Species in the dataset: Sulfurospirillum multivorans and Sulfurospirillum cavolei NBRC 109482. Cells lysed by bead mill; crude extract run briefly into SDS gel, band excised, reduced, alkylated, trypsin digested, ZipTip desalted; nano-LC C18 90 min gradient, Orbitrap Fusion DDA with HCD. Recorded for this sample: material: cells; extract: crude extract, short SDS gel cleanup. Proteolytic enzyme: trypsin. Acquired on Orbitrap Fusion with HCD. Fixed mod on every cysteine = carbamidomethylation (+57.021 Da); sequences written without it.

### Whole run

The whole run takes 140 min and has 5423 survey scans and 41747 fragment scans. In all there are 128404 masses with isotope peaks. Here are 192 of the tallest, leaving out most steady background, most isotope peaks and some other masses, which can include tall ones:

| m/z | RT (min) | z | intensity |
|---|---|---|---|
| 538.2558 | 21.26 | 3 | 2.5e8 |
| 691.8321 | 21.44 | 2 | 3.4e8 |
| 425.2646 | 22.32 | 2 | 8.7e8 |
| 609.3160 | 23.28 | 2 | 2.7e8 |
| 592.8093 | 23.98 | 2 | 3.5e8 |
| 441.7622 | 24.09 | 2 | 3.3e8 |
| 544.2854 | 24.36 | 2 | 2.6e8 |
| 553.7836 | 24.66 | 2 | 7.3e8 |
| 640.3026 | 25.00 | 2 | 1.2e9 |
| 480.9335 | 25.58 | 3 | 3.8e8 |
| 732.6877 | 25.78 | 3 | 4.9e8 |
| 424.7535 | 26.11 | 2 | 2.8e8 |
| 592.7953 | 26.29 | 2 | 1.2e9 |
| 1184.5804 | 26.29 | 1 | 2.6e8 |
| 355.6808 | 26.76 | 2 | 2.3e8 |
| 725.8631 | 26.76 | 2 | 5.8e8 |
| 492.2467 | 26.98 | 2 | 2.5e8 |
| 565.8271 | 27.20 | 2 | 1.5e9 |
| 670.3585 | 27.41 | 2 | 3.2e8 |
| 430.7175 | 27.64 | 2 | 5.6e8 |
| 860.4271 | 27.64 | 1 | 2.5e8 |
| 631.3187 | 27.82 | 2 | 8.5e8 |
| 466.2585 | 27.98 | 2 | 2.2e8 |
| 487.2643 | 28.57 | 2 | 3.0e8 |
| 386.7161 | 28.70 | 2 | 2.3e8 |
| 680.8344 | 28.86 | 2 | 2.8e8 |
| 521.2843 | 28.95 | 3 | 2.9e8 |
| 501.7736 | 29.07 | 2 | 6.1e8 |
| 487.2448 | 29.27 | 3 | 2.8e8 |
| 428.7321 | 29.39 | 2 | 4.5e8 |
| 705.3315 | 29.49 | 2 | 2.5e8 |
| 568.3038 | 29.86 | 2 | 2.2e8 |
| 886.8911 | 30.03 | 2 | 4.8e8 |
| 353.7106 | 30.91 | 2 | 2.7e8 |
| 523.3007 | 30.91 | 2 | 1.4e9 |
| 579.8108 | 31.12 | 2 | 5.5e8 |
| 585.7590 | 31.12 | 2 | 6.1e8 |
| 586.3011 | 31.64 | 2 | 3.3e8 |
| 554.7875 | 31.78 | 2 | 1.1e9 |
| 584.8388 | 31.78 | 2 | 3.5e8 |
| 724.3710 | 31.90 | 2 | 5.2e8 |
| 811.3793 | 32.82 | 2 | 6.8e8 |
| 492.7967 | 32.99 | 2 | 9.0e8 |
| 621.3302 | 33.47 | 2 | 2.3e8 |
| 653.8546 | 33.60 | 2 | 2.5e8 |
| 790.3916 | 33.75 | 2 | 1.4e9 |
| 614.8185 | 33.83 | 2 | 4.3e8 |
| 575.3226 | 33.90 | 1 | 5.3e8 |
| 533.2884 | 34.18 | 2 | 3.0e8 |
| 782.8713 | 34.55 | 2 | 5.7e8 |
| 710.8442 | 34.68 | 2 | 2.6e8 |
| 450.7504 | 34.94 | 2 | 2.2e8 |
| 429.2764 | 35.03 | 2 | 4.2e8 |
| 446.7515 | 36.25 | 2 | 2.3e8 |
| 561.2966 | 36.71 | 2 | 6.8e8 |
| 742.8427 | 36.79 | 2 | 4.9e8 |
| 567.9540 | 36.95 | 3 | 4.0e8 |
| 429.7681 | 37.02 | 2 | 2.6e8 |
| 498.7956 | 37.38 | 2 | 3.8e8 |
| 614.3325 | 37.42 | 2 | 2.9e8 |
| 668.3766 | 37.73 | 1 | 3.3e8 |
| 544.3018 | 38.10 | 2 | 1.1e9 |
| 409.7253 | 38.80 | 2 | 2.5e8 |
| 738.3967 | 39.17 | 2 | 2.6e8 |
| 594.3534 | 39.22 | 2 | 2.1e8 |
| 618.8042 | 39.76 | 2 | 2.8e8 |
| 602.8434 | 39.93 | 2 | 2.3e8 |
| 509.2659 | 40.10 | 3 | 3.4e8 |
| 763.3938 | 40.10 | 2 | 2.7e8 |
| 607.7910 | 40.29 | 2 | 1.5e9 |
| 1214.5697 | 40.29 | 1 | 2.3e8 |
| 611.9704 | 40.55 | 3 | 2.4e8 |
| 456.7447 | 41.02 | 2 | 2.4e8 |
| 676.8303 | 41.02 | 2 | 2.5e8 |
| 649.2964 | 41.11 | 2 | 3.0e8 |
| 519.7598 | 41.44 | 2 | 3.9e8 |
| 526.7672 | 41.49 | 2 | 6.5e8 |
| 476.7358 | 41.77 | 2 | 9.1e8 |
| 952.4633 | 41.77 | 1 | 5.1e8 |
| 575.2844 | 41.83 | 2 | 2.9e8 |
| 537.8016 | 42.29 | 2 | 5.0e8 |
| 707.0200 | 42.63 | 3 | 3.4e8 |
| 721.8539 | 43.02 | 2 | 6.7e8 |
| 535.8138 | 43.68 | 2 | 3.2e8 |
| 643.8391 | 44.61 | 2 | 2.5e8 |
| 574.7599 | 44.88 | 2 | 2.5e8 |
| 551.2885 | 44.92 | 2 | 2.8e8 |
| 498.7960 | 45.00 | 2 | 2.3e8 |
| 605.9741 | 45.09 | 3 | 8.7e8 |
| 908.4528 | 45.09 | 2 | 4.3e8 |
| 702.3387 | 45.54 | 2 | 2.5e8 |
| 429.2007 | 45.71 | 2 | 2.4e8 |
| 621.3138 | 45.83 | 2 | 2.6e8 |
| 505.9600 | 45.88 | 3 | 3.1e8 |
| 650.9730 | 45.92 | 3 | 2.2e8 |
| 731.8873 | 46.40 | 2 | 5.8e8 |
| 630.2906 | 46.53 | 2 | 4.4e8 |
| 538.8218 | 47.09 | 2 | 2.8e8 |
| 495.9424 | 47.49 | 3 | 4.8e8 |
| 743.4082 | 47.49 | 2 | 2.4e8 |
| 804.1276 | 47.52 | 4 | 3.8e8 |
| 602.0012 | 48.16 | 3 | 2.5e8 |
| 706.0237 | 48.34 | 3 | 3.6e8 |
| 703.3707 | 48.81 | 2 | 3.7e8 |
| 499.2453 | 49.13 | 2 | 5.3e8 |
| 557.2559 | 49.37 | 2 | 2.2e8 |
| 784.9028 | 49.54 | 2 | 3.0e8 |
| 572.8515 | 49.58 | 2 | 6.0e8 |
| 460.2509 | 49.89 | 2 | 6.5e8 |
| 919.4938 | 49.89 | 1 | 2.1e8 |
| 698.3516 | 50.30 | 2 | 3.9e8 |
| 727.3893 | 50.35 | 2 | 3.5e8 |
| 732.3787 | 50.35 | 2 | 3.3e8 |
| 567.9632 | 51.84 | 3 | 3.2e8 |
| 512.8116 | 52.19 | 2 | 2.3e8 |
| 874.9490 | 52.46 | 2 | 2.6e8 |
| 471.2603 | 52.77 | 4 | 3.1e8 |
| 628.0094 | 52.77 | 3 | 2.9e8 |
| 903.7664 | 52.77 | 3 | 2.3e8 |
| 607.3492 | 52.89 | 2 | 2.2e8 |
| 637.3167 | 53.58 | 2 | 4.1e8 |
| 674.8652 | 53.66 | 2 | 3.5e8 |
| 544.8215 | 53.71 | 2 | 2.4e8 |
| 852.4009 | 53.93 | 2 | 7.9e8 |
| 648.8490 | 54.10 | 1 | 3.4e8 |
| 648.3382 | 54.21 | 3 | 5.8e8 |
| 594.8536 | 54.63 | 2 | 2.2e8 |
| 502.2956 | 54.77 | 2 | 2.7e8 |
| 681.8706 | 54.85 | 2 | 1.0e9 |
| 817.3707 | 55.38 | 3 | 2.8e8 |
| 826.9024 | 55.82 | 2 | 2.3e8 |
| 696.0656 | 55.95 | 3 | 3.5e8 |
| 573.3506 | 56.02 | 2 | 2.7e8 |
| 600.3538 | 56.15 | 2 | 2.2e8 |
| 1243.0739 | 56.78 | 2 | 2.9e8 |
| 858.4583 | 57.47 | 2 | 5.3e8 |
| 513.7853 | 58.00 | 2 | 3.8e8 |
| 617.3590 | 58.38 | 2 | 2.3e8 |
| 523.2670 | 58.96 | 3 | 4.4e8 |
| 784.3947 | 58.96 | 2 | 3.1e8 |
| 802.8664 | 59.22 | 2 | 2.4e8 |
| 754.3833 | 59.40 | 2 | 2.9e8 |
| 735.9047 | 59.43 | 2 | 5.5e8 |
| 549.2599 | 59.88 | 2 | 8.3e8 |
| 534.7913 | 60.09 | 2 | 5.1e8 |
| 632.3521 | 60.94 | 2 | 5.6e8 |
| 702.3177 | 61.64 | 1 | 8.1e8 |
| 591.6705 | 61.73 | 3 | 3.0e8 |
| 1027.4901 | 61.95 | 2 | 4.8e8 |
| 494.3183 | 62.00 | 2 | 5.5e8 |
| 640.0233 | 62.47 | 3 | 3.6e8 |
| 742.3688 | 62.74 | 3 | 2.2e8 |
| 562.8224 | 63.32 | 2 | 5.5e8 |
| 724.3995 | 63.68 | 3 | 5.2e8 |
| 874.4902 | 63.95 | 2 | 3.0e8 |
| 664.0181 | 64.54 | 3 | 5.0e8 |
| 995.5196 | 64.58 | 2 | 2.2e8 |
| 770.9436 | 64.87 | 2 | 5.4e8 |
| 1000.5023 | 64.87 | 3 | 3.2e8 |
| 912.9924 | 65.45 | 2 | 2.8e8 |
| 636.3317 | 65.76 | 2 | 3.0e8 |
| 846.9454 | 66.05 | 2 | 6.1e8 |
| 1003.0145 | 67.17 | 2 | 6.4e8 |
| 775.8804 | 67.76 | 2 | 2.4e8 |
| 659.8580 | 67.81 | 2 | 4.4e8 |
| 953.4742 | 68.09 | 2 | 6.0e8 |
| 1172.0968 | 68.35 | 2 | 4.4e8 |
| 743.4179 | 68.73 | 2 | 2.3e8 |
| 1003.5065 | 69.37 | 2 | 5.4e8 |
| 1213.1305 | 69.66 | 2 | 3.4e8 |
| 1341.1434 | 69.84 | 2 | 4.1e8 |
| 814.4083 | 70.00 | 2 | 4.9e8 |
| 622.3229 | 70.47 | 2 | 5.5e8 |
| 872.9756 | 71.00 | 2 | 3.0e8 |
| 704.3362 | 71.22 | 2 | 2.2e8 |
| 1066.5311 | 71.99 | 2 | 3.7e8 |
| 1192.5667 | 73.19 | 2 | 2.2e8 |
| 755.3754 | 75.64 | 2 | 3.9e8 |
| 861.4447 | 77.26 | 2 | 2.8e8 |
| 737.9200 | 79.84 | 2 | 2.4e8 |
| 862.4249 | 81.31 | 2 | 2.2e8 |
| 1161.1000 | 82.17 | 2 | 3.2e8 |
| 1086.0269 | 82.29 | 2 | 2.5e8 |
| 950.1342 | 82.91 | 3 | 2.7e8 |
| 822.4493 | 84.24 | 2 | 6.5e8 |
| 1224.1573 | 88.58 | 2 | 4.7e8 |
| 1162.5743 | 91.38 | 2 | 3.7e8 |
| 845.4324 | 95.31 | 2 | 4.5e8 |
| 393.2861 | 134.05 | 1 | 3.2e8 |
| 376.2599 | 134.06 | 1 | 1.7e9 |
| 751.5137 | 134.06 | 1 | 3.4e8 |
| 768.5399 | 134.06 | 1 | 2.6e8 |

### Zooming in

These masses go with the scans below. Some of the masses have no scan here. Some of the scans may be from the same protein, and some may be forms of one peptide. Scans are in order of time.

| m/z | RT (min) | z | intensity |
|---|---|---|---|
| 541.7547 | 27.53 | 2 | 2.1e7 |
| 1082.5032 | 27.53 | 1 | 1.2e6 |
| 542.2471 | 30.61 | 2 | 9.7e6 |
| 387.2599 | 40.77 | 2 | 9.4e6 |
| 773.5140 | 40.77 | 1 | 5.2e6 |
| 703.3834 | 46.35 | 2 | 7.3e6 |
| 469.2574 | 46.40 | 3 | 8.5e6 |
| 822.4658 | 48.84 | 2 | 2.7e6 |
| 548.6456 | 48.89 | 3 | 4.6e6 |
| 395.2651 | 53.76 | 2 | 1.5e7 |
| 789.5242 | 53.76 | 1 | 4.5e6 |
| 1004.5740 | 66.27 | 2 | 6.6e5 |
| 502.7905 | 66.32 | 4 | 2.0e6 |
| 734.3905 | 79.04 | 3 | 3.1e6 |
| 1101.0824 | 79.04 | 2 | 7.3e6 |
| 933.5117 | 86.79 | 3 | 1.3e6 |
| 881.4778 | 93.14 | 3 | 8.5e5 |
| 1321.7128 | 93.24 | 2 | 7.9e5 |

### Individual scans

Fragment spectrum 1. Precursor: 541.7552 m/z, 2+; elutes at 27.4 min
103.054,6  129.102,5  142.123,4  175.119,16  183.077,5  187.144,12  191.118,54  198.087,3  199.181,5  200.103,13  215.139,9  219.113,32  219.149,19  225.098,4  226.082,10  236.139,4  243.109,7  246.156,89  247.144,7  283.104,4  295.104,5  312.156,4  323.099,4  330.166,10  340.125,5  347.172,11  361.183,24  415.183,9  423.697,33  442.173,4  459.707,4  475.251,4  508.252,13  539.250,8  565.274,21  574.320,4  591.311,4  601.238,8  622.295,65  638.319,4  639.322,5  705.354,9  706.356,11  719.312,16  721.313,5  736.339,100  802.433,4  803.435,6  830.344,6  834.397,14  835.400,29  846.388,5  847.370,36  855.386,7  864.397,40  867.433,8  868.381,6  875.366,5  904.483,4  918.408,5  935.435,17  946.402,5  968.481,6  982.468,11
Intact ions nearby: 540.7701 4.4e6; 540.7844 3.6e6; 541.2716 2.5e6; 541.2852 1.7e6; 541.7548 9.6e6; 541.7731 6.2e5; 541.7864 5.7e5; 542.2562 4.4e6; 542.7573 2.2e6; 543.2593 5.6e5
Leading candidate: FAQNGGFDAR, probability 99%
Fragment annotation: 736.34 -> y7; 246.16 -> y2; 622.30 -> y6; 191.12 -> a2; 864.40 -> y8; 847.37 -> y8-NH3; 423.70 -> y8-H2O 2+; 219.11 -> b2; 361.18 -> y3; 565.27 -> y5; 935.44 -> y9; 175.12 -> y1; 719.31 -> y7-NH3; 508.25 -> y4; 200.10 -> int AQ; 347.17 -> b3; 243.11 -> int QN; 918.41 -> y9-NH3; 846.39 -> y8-H2O; 459.71 -> y9-NH3 2+

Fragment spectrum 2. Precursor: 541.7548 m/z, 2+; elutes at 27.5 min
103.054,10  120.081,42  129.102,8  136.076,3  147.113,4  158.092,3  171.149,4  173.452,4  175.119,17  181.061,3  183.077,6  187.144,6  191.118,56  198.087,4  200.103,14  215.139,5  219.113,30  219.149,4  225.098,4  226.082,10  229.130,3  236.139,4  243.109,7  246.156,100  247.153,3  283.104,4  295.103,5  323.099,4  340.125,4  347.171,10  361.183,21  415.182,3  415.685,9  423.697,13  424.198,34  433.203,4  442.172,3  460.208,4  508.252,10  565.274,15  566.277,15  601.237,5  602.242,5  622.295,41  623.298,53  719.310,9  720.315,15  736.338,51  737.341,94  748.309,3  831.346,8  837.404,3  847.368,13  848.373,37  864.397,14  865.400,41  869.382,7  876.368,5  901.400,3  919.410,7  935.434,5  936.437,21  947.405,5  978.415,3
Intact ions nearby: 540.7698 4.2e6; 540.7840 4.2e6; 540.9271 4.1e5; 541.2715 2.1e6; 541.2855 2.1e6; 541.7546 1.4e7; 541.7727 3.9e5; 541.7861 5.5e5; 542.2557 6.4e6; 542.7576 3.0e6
Same precursor as scan 1 and at about the same time. Shared peaks include that scan's y2, y3, y4, y5, y6, y7, y8 and y9.
Leading candidate: FAQNGGFDAR, probability 99%
Fragment annotation: 246.16 -> y2; 191.12 -> a2; 736.34 -> y7; 120.08 -> F immonium; 622.30 -> y6; 219.11 -> b2; 361.18 -> y3; 175.12 -> y1; 565.27 -> y5; 864.40 -> y8; 200.10 -> int AQ; 423.70 -> y8-H2O 2+; 847.37 -> y8-NH3; 347.17 -> b3; 508.25 -> y4; 719.31 -> y7-NH3; 243.11 -> int QN; 935.43 -> y9; 229.13 -> y2-NH3; 158.09 -> y1-NH3

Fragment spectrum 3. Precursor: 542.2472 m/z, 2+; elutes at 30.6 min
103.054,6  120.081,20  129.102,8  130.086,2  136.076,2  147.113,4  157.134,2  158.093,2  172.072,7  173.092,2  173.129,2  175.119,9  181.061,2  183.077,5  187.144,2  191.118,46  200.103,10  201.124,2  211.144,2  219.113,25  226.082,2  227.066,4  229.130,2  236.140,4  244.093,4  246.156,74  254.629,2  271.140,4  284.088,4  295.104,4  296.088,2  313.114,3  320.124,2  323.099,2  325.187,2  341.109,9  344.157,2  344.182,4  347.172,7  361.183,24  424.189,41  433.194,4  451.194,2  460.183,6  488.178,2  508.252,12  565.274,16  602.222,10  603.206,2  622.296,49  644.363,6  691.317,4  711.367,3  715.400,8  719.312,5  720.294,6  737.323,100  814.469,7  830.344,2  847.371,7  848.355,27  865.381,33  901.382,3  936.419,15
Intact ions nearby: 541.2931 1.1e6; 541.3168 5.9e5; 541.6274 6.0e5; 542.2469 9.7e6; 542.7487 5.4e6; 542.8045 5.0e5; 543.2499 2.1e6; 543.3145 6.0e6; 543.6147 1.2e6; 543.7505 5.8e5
Compared with scan 1, this peptide measures about 0.98 Da heavier. The peaks in common include that scan's b2, b3, y1, y2, y3, y4, y5 and y6. Moved by the same mass: scan 1's y7 to 737.32, y8 to 865.38, y9 to 936.42.
Leading candidate: FAQN(deam)GGFDAR, probability 99%
Fragment annotation: 737.32 -> y7; 246.16 -> y2; 622.30 -> y6; 191.12 -> a2; 424.19 -> y8-H2O 2+; 865.38 -> y8; 848.36 -> y8-NH3; 219.11 -> b2; 361.18 -> y3; 120.08 -> F immonium; 565.27 -> y5; 936.42 -> y9; 508.25 -> y4; 200.10 -> int AQ; 175.12 -> y1; 347.17 -> b3; 847.37 -> y8-H2O; 720.29 -> y7-NH3; 719.31 -> y7-H2O; 433.19 -> y8 2+; 244.09 -> int QN(deam); 229.13 -> y2-NH3; 344.16 -> y3-NH3; 158.09 -> y1-NH3; 320.12 -> int GFD

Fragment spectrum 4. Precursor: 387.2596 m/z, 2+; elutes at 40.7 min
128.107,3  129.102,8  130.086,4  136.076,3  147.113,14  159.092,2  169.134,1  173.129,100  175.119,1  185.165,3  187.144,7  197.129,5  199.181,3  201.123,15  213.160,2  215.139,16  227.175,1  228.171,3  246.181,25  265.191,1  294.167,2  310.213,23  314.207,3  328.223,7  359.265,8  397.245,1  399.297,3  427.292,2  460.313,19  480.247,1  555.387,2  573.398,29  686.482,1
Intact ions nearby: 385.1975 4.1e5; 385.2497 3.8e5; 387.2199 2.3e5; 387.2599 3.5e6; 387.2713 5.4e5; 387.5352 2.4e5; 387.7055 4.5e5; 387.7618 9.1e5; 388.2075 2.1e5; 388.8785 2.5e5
Leading candidate: SLITIVK, probability 99%
Fragment annotation: 173.13 -> a2; 573.40 -> y5; 246.18 -> y2; 310.21 -> int LIT-H2O; 460.31 -> y4; 215.14 -> int IT; 201.12 -> b2; 147.11 -> y1; 359.27 -> y3; 129.10 -> y1-H2O; 187.14 -> int IT-CO; 328.22 -> int LIT; 197.13 -> int IT-H2O; 130.09 -> y1-NH3; 199.18 -> int LI-CO; 228.17 -> y2-H2O; 314.21 -> b3; 185.17 -> int IV-CO; 555.39 -> y5-H2O; 427.29 -> int ITIV; 213.16 -> int IV; 686.48 -> y6; 397.25 -> b4-H2O; 227.18 -> int LI

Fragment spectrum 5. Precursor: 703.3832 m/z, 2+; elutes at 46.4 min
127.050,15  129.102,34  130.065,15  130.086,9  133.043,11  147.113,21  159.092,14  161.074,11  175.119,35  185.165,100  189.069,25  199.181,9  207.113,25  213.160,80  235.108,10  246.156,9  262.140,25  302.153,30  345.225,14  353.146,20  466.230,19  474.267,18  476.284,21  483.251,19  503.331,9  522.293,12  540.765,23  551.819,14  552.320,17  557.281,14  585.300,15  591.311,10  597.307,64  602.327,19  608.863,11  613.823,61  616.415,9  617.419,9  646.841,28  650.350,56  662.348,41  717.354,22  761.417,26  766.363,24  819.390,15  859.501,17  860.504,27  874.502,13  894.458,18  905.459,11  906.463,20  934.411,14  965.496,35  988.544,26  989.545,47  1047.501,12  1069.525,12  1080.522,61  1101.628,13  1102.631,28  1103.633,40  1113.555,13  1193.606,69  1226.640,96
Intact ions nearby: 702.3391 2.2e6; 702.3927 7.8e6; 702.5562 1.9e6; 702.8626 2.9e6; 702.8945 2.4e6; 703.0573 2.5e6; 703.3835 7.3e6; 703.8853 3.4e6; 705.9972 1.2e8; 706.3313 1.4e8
Leading candidate: IVIDAKDEFLDK, probability 99%
Fragment annotation: 185.17 -> a2; 213.16 -> b2; 1193.61 -> y10; 597.31 -> y10 2+; 1080.52 -> y9; 965.50 -> y8; 129.10 -> y1-H2O; 646.84 -> y11 2+; 262.14 -> y2; 766.36 -> y6; 540.77 -> y9 2+; 147.11 -> y1; 483.25 -> y8 2+; 894.46 -> y7; 522.29 -> y4; 130.09 -> y1-NH3

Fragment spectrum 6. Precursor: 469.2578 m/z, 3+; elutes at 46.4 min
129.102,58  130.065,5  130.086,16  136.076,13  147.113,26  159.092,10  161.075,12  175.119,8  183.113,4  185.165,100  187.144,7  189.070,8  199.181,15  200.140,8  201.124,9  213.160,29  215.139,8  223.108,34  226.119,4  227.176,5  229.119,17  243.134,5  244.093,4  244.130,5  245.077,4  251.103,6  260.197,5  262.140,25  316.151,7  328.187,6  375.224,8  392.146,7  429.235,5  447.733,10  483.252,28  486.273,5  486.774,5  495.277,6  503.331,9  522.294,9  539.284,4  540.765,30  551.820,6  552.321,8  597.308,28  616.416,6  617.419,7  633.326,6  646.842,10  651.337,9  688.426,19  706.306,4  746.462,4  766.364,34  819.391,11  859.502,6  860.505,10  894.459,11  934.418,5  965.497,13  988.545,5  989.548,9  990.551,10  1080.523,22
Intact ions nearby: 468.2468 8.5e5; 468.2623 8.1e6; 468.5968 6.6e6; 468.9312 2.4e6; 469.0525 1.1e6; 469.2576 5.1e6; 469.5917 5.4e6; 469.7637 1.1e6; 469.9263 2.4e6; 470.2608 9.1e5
The same neutral mass as scan 5, in a different charge state and at about the same time. Recurring here: that scan's y6, y7, y8, y8 2+, y9, y9 2+, y10 2+ and y11 2+.
Leading candidate: IVIDAKDEFLDK, probability 99%
Fragment annotation: 185.17 -> a2; 129.10 -> y1-H2O; 766.36 -> y6; 540.77 -> y9 2+; 213.16 -> b2; 597.31 -> y10 2+; 483.25 -> y8 2+; 147.11 -> y1; 262.14 -> y2; 1080.52 -> y9; 229.12 -> int ID; 130.09 -> y1-NH3; 965.50 -> y8; 894.46 -> y7; 447.73 -> y7 2+; 646.84 -> y11 2+; 522.29 -> y4; 201.12 -> int ID-CO; 651.34 -> y5; 200.14 -> int AK; 375.22 -> y3; 392.15 -> int DEF; 633.33 -> y5-H2O; 328.19 -> int VID; 244.13 -> y2-H2O; 245.08 -> int DE

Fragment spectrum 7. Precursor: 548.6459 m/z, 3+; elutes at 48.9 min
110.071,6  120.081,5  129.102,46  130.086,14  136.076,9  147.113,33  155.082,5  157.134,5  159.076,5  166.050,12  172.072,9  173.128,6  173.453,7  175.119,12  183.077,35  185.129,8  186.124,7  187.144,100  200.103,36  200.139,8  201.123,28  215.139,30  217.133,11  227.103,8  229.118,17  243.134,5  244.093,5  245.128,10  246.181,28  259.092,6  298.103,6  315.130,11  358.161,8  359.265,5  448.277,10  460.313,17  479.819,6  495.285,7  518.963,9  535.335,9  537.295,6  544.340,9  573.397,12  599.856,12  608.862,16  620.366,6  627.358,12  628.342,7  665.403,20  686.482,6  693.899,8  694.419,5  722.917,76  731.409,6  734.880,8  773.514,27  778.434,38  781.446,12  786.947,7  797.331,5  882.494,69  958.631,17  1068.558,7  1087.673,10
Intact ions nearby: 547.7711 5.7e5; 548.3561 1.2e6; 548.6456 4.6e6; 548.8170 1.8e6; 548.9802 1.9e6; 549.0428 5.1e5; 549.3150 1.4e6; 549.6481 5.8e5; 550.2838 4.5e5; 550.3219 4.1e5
Compared with scan 4, this peptide measures about 870.41 Da heavier. Recurring here: that scan's y1, y2, y3, y4, y5 and y6.
Leading candidate: AQDLEEGKSLITIVK, probability 99%
Fragment annotation: 187.14 -> int IT-CO; 722.92 -> y13 2+; 129.10 -> y1-H2O; 778.43 -> y14-NH3 2+; 200.10 -> b2; 183.08 -> b2-NH3; 147.11 -> y1; 215.14 -> int IT; 246.18 -> y2; 201.12 -> int SL; 773.51 -> y7; 665.40 -> y12 2+; 460.31 -> y4; 229.12 -> int DL; 958.63 -> y9; 608.86 -> y11 2+; 130.09 -> y1-NH3; 573.40 -> y5; 599.86 -> y11-H2O 2+; 315.13 -> b3; 1087.67 -> y10; 544.34 -> y10 2+; 535.34 -> y10-H2O 2+; 358.16 -> int DLE; 186.12 -> int GK; 786.95 -> y14 2+; 479.82 -> y9 2+; 173.13 -> int SL-CO; 259.09 -> int EE; 298.10 -> b3-NH3; 686.48 -> y6; 359.27 -> y3; 244.09 -> int QD; 243.13 -> int LE

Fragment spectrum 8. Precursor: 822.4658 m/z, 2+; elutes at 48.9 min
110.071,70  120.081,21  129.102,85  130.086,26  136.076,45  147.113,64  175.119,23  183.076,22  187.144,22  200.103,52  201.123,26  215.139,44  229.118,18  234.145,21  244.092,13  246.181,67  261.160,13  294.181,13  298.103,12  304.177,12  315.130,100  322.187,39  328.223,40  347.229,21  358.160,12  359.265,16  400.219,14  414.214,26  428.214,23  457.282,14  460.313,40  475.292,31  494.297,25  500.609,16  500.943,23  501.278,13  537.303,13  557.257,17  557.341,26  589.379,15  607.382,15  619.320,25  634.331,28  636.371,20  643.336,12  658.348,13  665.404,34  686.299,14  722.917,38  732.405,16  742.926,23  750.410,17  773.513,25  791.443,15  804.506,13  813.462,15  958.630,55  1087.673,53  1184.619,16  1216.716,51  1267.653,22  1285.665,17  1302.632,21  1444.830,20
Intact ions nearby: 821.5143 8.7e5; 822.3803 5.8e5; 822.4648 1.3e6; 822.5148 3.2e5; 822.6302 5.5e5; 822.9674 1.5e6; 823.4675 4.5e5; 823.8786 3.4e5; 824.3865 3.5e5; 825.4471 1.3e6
The same neutral mass as scan 7, at another charge and at about the same time. Shared peaks include scan 7's y2, y3, y4, y7, y9, y10, y12 2+ and y13 2+.
Leading candidate: AQDLEEGKSLITIVK, probability 99%
Fragment annotation: 315.13 -> b3; 129.10 -> y1-H2O; 246.18 -> y2; 147.11 -> y1; 958.63 -> y9; 1087.67 -> y10; 200.10 -> b2; 1216.72 -> y11; 215.14 -> int IT; 460.31 -> y4; 328.22 -> int LIT; 722.92 -> y13 2+; 665.40 -> y12 2+; 634.33 -> b12-H2O 2+; 130.09 -> y1-NH3; 201.12 -> int SL; 773.51 -> y7; 428.21 -> b4; 1267.65 -> b12-H2O; 187.14 -> int IT-CO; 183.08 -> b2-NH3; 1444.83 -> y13; 229.12 -> int DL; 557.26 -> b5; 1285.67 -> b12; 359.27 -> y3; 1184.62 -> b11; 813.46 -> precursor-H2O 2+; 400.22 -> a4; 686.30 -> b6; 244.09 -> int QD; 643.34 -> b12 2+; 298.10 -> b3-NH3; 358.16 -> int DLE

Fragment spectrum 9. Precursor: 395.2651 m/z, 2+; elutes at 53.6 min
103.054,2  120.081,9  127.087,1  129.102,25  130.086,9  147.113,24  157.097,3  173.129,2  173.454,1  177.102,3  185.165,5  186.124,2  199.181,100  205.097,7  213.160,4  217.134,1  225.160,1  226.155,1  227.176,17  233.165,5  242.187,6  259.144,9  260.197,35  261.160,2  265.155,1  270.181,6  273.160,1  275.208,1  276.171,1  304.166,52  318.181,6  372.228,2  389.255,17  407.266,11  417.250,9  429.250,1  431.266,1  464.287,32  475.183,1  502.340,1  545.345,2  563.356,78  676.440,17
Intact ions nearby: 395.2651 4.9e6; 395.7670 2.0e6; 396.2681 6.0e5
Leading candidate: LIVGFLK, probability 99%
Fragment annotation: 199.18 -> a2; 563.36 -> y5; 304.17 -> int VGF; 260.20 -> y2; 464.29 -> y4; 129.10 -> y1-H2O; 147.11 -> y1; 227.18 -> b2; 389.26 -> y3-H2O; 676.44 -> y6; 407.27 -> y3; 120.08 -> F immonium; 130.09 -> y1-NH3; 417.25 -> int IVGF; 205.10 -> int GF; 242.19 -> y2-H2O; 318.18 -> int GFL; 270.18 -> int IVG; 233.17 -> int FL-CO; 185.17 -> int IV-CO; 213.16 -> int IV; 177.10 -> int GF-CO; 157.10 -> int VG; 261.16 -> int FL

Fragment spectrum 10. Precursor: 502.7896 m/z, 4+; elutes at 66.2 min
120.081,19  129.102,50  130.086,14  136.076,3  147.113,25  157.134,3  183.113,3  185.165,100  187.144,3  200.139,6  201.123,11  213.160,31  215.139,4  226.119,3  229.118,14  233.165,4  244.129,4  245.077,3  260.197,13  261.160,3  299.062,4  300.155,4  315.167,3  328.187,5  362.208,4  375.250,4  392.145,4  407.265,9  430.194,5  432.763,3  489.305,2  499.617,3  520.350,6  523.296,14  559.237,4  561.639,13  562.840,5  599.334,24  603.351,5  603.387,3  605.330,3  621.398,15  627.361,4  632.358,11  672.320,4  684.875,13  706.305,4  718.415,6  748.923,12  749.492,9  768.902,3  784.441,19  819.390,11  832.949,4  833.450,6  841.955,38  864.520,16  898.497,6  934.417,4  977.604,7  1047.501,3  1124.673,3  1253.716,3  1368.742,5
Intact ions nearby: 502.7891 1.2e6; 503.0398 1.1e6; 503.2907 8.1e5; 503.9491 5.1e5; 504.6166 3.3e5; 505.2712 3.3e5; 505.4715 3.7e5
Against scan 5, this peptide measures about 602.38 Da heavier. Shared peaks include that scan's b2 and y1. Moved by the same mass, divided by the ion's charge: scan 5's y2 to 864.52 (y7 here), y4 to 1124.67 (y9 here), y6 to 1368.74 (y11 here), y8 2+ to 784.44 (y13 2+ here), y9 2+ to 841.96 (y14 2+ here).
Leading candidate: IVIDAKDEFLDKTLFLK, probability 99%
Fragment annotation: 185.17 -> a2; 129.10 -> y1-H2O; 841.96 -> y14 2+; 213.16 -> b2; 147.11 -> y1; 599.33 -> y15 3+; 784.44 -> y13 2+; 120.08 -> F immonium; 864.52 -> y7; 621.40 -> y5; 130.09 -> y1-NH3; 229.12 -> int ID; 523.30 -> y13 3+; 684.88 -> y11 2+; 561.64 -> y14 3+; 260.20 -> y2; 748.92 -> y12 2+; 201.12 -> int ID-CO; 632.36 -> y16 3+; 407.27 -> y3; 749.49 -> y6; 977.60 -> y8; 898.50 -> y15 2+; 200.14 -> int AK; 520.35 -> y4; 833.45 -> y14-H2O 2+ 13C; 1368.74 -> y11; 430.19 -> int DAKD; 328.19 -> int VID; 562.84 -> y9 2+; 375.25 -> y6 2+; 832.95 -> y14-H2O 2+; 362.21 -> int TLF; 244.13 -> int KD; 215.14 -> int TL; 233.17 -> int FL-CO; 392.15 -> int DEF; 300.16 -> int IDA; 627.36 -> y10 2+; 1124.67 -> y9; 432.76 -> y7 2+; 315.17 -> int DAK; 245.08 -> int DE; 261.16 -> int FL; 1253.72 -> y10; 499.62 -> y12 3+; 603.39 -> y5-H2O; 187.14 -> int TL-CO; 489.31 -> y8 2+

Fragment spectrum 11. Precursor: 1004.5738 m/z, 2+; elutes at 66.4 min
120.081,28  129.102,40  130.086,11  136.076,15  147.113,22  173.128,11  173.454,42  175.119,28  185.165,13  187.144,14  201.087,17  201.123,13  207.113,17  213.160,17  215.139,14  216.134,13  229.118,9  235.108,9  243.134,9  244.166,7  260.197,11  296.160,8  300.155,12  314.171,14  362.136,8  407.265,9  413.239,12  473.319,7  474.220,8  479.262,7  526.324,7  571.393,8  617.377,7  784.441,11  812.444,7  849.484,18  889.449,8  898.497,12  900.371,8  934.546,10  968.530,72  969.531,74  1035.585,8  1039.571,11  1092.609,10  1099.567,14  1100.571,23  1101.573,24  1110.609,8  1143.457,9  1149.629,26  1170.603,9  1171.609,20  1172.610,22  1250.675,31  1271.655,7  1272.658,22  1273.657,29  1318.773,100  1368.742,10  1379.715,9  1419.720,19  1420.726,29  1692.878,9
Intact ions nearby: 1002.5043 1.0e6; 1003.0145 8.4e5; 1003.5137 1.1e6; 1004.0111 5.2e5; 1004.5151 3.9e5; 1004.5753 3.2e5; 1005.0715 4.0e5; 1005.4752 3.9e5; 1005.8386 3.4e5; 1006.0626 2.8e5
Same neutral mass as scan 10, in a different charge state and at about the same time. Shared peaks include scan 10's b2, y1, y2, y3, y11, y13 2+ and y15 2+.
Leading candidate: IVIDAKDEFLDKTLFLK, probability 90%
Fragment annotation: 129.10 -> y1-H2O; 120.08 -> F immonium; 147.11 -> y1; 213.16 -> b2; 185.17 -> a2; 898.50 -> y15 2+; 784.44 -> y13 2+; 130.09 -> y1-NH3; 260.20 -> y2; 1368.74 -> y11; 407.27 -> y3
Probable co-eluting peptide: GTSDLLFTAMPVNGAGVAQR, charge 2, m/z 1003.01; its peaks: 175.12 -> y1; 474.22 -> b5; 968.53 -> y10; 1099.57 -> y11; 1170.60 -> y12; 1271.66 -> y13

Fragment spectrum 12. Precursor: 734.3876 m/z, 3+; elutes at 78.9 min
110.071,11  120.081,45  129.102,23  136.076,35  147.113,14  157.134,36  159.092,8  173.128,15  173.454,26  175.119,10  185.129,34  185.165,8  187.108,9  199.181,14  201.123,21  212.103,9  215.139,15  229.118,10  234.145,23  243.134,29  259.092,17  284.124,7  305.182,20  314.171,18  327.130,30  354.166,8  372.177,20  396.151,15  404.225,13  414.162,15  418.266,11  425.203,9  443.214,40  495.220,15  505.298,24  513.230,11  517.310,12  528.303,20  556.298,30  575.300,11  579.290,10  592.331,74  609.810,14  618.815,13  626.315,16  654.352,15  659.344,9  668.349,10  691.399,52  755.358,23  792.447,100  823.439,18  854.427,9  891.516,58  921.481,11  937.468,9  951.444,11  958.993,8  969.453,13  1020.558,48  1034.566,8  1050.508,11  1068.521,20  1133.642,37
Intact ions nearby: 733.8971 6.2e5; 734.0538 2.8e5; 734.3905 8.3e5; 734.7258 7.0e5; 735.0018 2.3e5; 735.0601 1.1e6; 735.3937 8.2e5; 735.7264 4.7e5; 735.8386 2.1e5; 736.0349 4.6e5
Leading candidate: ALEELPNDSVLEVTVSSLASK, probability 99%
Fragment annotation: 792.45 -> y8; 592.33 -> y6; 891.52 -> y9; 691.40 -> y7; 1020.56 -> y10; 443.21 -> b4; 1133.64 -> y11; 157.13 -> a2; 185.13 -> b2; 556.30 -> b5; 327.13 -> int PND; 243.13 -> int LE; 505.30 -> y5; 129.10 -> y1-H2O; 234.15 -> y2; 201.12 -> y4-NH3 2+; 372.18 -> int LEE; 528.30 -> a5; 1068.52 -> b10; 305.18 -> y3; 823.44 -> y16 2+; 314.17 -> b3; 259.09 -> int EE; 626.32 -> int PNDSVL; 414.16 -> int PNDS; 215.14 -> int LE-CO; 147.11 -> y1; 969.45 -> b9; 1050.51 -> b10-H2O; 418.27 -> y4; 513.23 -> int PNDSV; 951.44 -> b9-H2O; 575.30 -> y6-NH3; 229.12 -> int EV; 212.10 -> int PN; 187.11 -> int SV; 425.20 -> b4-H2O; 354.17 -> int LEE-H2O

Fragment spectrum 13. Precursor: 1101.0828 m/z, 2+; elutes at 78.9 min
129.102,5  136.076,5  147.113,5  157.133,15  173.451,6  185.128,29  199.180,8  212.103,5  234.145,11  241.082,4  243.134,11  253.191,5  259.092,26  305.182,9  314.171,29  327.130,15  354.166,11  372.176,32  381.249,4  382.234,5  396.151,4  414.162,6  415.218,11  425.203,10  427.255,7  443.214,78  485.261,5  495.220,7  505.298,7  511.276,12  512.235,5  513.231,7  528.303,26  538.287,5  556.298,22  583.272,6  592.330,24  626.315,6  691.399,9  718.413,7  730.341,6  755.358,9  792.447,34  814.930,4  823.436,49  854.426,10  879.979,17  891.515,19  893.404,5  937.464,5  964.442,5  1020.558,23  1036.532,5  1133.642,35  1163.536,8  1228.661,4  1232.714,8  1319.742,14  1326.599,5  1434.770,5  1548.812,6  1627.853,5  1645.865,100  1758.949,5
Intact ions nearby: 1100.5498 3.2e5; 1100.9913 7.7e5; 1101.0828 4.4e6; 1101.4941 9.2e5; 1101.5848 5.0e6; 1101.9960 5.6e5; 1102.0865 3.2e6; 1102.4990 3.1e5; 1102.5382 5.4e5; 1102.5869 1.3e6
Same neutral mass as scan 12, at another charge and at about the same time. Recurring here: that scan's y5, y6, y7, y8, y9, y10, y11 and y16 2+.
Leading candidate: ALEELPNDSVLEVTVSSLASK, probability 99%
Fragment annotation: 1645.87 -> y16; 443.21 -> b4; 823.44 -> y16 2+; 1133.64 -> y11; 792.45 -> y8; 372.18 -> int LEE; 314.17 -> b3; 185.13 -> b2; 259.09 -> int EE; 528.30 -> a5; 592.33 -> y6; 1020.56 -> y10; 556.30 -> b5; 891.52 -> y9; 879.98 -> y17 2+; 157.13 -> a2; 327.13 -> int PND; 1319.74 -> y13; 243.13 -> int LE; 354.17 -> int LEE-H2O; 415.22 -> a4; 234.15 -> y2; 425.20 -> b4-H2O; 305.18 -> y3; 691.40 -> y7; 1232.71 -> y12; 513.23 -> int PNDSV; 505.30 -> y5; 626.32 -> int PNDSVL; 414.16 -> int PNDS; 1548.81 -> y15; 1434.77 -> y14; 147.11 -> y1; 1758.95 -> y17; 129.10 -> y1-H2O; 212.10 -> int PN; 538.29 -> b5-H2O; 1627.85 -> y16-H2O; 485.26 -> int LEEL; 241.08 -> int EE-H2O; 814.93 -> y16-NH3 2+
Probable co-eluting peptide: IIGDETDMYAQAYFAYDSK, charge 2, m/z 1100.99; its peaks: 512.24 -> y4; 583.27 -> y5; 730.34 -> y6; 893.40 -> y7; 964.44 -> y8; 1163.54 -> y10; 1326.60 -> y11

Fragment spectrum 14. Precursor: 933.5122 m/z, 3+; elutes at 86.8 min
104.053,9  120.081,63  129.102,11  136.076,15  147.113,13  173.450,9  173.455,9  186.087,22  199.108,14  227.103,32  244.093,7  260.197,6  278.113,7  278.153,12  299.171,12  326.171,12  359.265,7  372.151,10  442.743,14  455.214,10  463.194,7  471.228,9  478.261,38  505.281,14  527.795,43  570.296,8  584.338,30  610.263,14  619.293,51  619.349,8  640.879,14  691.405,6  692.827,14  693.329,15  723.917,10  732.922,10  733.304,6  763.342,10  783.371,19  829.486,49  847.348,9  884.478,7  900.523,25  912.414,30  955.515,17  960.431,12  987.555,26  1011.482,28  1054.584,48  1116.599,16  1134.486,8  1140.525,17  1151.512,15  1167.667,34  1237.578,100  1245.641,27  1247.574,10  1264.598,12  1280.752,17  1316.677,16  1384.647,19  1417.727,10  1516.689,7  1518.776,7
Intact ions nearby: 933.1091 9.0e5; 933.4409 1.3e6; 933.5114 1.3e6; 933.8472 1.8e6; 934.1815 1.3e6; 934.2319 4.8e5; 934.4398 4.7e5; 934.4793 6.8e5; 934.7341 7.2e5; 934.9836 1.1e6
Leading candidate: RIICVNQAVLLTTAEESAPIMEVLK, probability 99%
Fragment annotation: 829.49 -> y7; 1054.58 -> b9; 527.80 -> b9 2+; 478.26 -> b8 2+; 1167.67 -> b10; 584.34 -> b10 2+; 1245.64 -> y11; 987.56 -> y9; 900.52 -> y8; 955.52 -> b8; 1280.75 -> b11; 1116.60 -> y10; 1316.68 -> y12; 640.88 -> b11 2+; 442.74 -> b7 2+; 147.11 -> y1; 299.17 -> int QAV; 129.10 -> y1-H2O; 732.92 -> b13-H2O 2+; 1417.73 -> y13; 104.05 -> M immonium; 471.23 -> int PIME; 570.30 -> int PIMEV; 619.35 -> y5; 1518.78 -> y14; 359.27 -> y3; 884.48 -> b7; 260.20 -> y2; 691.41 -> b12 2+

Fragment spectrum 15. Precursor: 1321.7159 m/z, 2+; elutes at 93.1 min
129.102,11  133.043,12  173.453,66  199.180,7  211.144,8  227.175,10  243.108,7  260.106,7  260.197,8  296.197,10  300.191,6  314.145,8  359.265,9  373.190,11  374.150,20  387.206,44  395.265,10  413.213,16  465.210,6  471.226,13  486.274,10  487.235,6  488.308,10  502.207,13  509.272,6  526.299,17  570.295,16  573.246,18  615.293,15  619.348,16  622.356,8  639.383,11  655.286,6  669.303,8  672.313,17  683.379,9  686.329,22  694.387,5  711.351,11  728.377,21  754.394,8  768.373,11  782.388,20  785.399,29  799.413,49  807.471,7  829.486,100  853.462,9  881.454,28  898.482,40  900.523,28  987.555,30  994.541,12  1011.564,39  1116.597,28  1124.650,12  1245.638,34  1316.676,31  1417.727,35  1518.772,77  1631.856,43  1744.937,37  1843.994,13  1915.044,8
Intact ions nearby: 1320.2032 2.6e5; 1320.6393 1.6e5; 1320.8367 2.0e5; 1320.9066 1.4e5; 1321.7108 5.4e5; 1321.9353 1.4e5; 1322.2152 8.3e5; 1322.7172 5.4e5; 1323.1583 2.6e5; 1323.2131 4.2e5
Against scan 14, this peptide measures about 156.10 Da lighter. Shared peaks include that scan's y7, y8, y9, y10, y11, y12, y13 and y14. Moved by the same mass: scan 14's b7 to 728.38 (b6 here), b8 to 799.41 (b7 here), b9 to 898.48 (b8 here), b10 to 1011.56 (b9 here), b11 to 1124.65 (b10 here).
Leading candidate: IICVNQAVLLTTAEESAPIMEVLK, probability 99%
Fragment annotation: 829.49 -> y7; 1518.77 -> y14; 799.41 -> b7; 387.21 -> b3; 1631.86 -> y15; 898.48 -> b8; 1011.56 -> b9; 1744.94 -> y16; 1417.73 -> y13; 1245.64 -> y11; 1316.68 -> y12; 987.56 -> y9; 1116.60 -> y10; 900.52 -> y8; 881.45 -> b8-NH3; 728.38 -> b6; 374.15 -> int CVN; 782.39 -> b7-NH3; 619.35 -> y5; 413.21 -> int VNQA; 570.30 -> int PIMEV; 502.21 -> int CVNQ; 471.23 -> int PIME; 1843.99 -> y17; 1124.65 -> b10; 994.54 -> b9-NH3; 133.04 -> C(cam) immonium; 711.35 -> b6-NH3; 373.19 -> int ICV; 129.10 -> y1-H2O; 486.27 -> b4; 227.18 -> b2; 488.31 -> y4; 683.38 -> int PIMEVL; 359.27 -> y3; 260.20 -> y2; 314.15 -> int NQA; 1915.04 -> y18; 211.14 -> int PI; 260.11 -> int CV; 243.11 -> int NQ; 199.18 -> a2; 487.24 -> int ICVN

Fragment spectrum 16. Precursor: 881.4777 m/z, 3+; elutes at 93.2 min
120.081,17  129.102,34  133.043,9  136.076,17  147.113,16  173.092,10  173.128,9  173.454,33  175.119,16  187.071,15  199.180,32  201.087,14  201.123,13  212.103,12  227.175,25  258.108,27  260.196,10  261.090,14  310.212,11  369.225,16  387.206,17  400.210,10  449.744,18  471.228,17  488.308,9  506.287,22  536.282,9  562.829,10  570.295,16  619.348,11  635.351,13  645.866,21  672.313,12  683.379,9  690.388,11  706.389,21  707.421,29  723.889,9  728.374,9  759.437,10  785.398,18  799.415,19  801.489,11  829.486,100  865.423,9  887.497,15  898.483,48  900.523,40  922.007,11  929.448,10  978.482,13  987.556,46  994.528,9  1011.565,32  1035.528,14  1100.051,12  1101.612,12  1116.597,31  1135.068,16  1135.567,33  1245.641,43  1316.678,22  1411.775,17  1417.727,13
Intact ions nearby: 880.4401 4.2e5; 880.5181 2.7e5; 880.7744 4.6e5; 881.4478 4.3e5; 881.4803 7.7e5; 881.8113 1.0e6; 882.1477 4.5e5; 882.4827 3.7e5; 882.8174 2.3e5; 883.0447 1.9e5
The same neutral mass as scan 15, at another charge and at about the same time. Shared peaks include that scan's y5, y7, y8, y9, y10, y11, y12 and y13.
Leading candidate: IICVNQAVLLTTAEESAPIMEVLK, probability 99%
Fragment annotation: 829.49 -> y7; 898.48 -> b8; 987.56 -> y9; 1245.64 -> y11; 900.52 -> y8; 129.10 -> y1-H2O; 199.18 -> a2; 1011.57 -> b9; 1116.60 -> y10; 227.18 -> b2; 1316.68 -> y12; 799.42 -> b7; 387.21 -> b3; 471.23 -> int PIME; 147.11 -> y1; 570.30 -> int PIMEV; 261.09 -> int ME; 201.09 -> int AE; 1417.73 -> y13; 619.35 -> y5; 173.09 -> int TA; 260.20 -> y2; 728.37 -> b6; 133.04 -> C(cam) immonium; 488.31 -> y4; 683.38 -> int PIMEVL

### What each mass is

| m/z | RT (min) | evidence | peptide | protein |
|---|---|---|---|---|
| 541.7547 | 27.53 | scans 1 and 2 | FAQNGGFDAR | SirA-like domain-containing protein (A0AA86AP47) |
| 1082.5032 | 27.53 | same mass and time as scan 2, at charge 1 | FAQNGGFDAR | SirA-like domain-containing protein (A0AA86AP47) |
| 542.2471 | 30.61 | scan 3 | FAQN(deam)GGFDAR | SirA-like domain-containing protein (A0AA86AP47) |
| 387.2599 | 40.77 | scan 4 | SLITIVK | SirA-like domain-containing protein (A0AA86AP47) |
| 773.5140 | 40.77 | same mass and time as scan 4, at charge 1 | SLITIVK | SirA-like domain-containing protein (A0AA86AP47) |
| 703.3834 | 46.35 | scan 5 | IVIDAKDEFLDK | SirA-like domain-containing protein (A0AA86AP47) |
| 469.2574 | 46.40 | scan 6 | IVIDAKDEFLDK | SirA-like domain-containing protein (A0AA86AP47) |
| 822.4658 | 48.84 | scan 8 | AQDLEEGKSLITIVK | SirA-like domain-containing protein (A0AA86AP47) |
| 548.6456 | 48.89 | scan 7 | AQDLEEGKSLITIVK | SirA-like domain-containing protein (A0AA86AP47) |
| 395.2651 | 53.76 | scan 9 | LIVGFLK | SirA-like domain-containing protein (A0AA86AP47) |
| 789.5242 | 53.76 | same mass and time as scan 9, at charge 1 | LIVGFLK | SirA-like domain-containing protein (A0AA86AP47) |
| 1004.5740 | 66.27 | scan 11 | IVIDAKDEFLDKTLFLK | SirA-like domain-containing protein (A0AA86AP47) |
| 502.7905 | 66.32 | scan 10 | IVIDAKDEFLDKTLFLK | SirA-like domain-containing protein (A0AA86AP47) |
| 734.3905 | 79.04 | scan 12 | ALEELPNDSVLEVTVSSLASK | SirA-like domain-containing protein (A0AA86AP47) |
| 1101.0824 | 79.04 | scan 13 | ALEELPNDSVLEVTVSSLASK | SirA-like domain-containing protein (A0AA86AP47) |
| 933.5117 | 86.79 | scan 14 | RIICVNQAVLLTTAEESAPIMEVLK | SirA-like domain-containing protein (A0AA86AP47) |
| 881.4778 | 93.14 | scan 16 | IICVNQAVLLTTAEESAPIMEVLK | SirA-like domain-containing protein (A0AA86AP47) |
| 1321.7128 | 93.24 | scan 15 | IICVNQAVLLTTAEESAPIMEVLK | SirA-like domain-containing protein (A0AA86AP47) |

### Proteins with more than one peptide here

- Scans 1, 2, 3, 4, 5, 6, 7, 8, 9, 10, 11, 12, 13, 14, 15 and 16: 9 peptides of SirA-like domain-containing protein (SMUL_2857, A0AA86AP47). These scans cover residues 20-40, 46-70, 76-92, 105-111 and 122-146 of its 195 residues.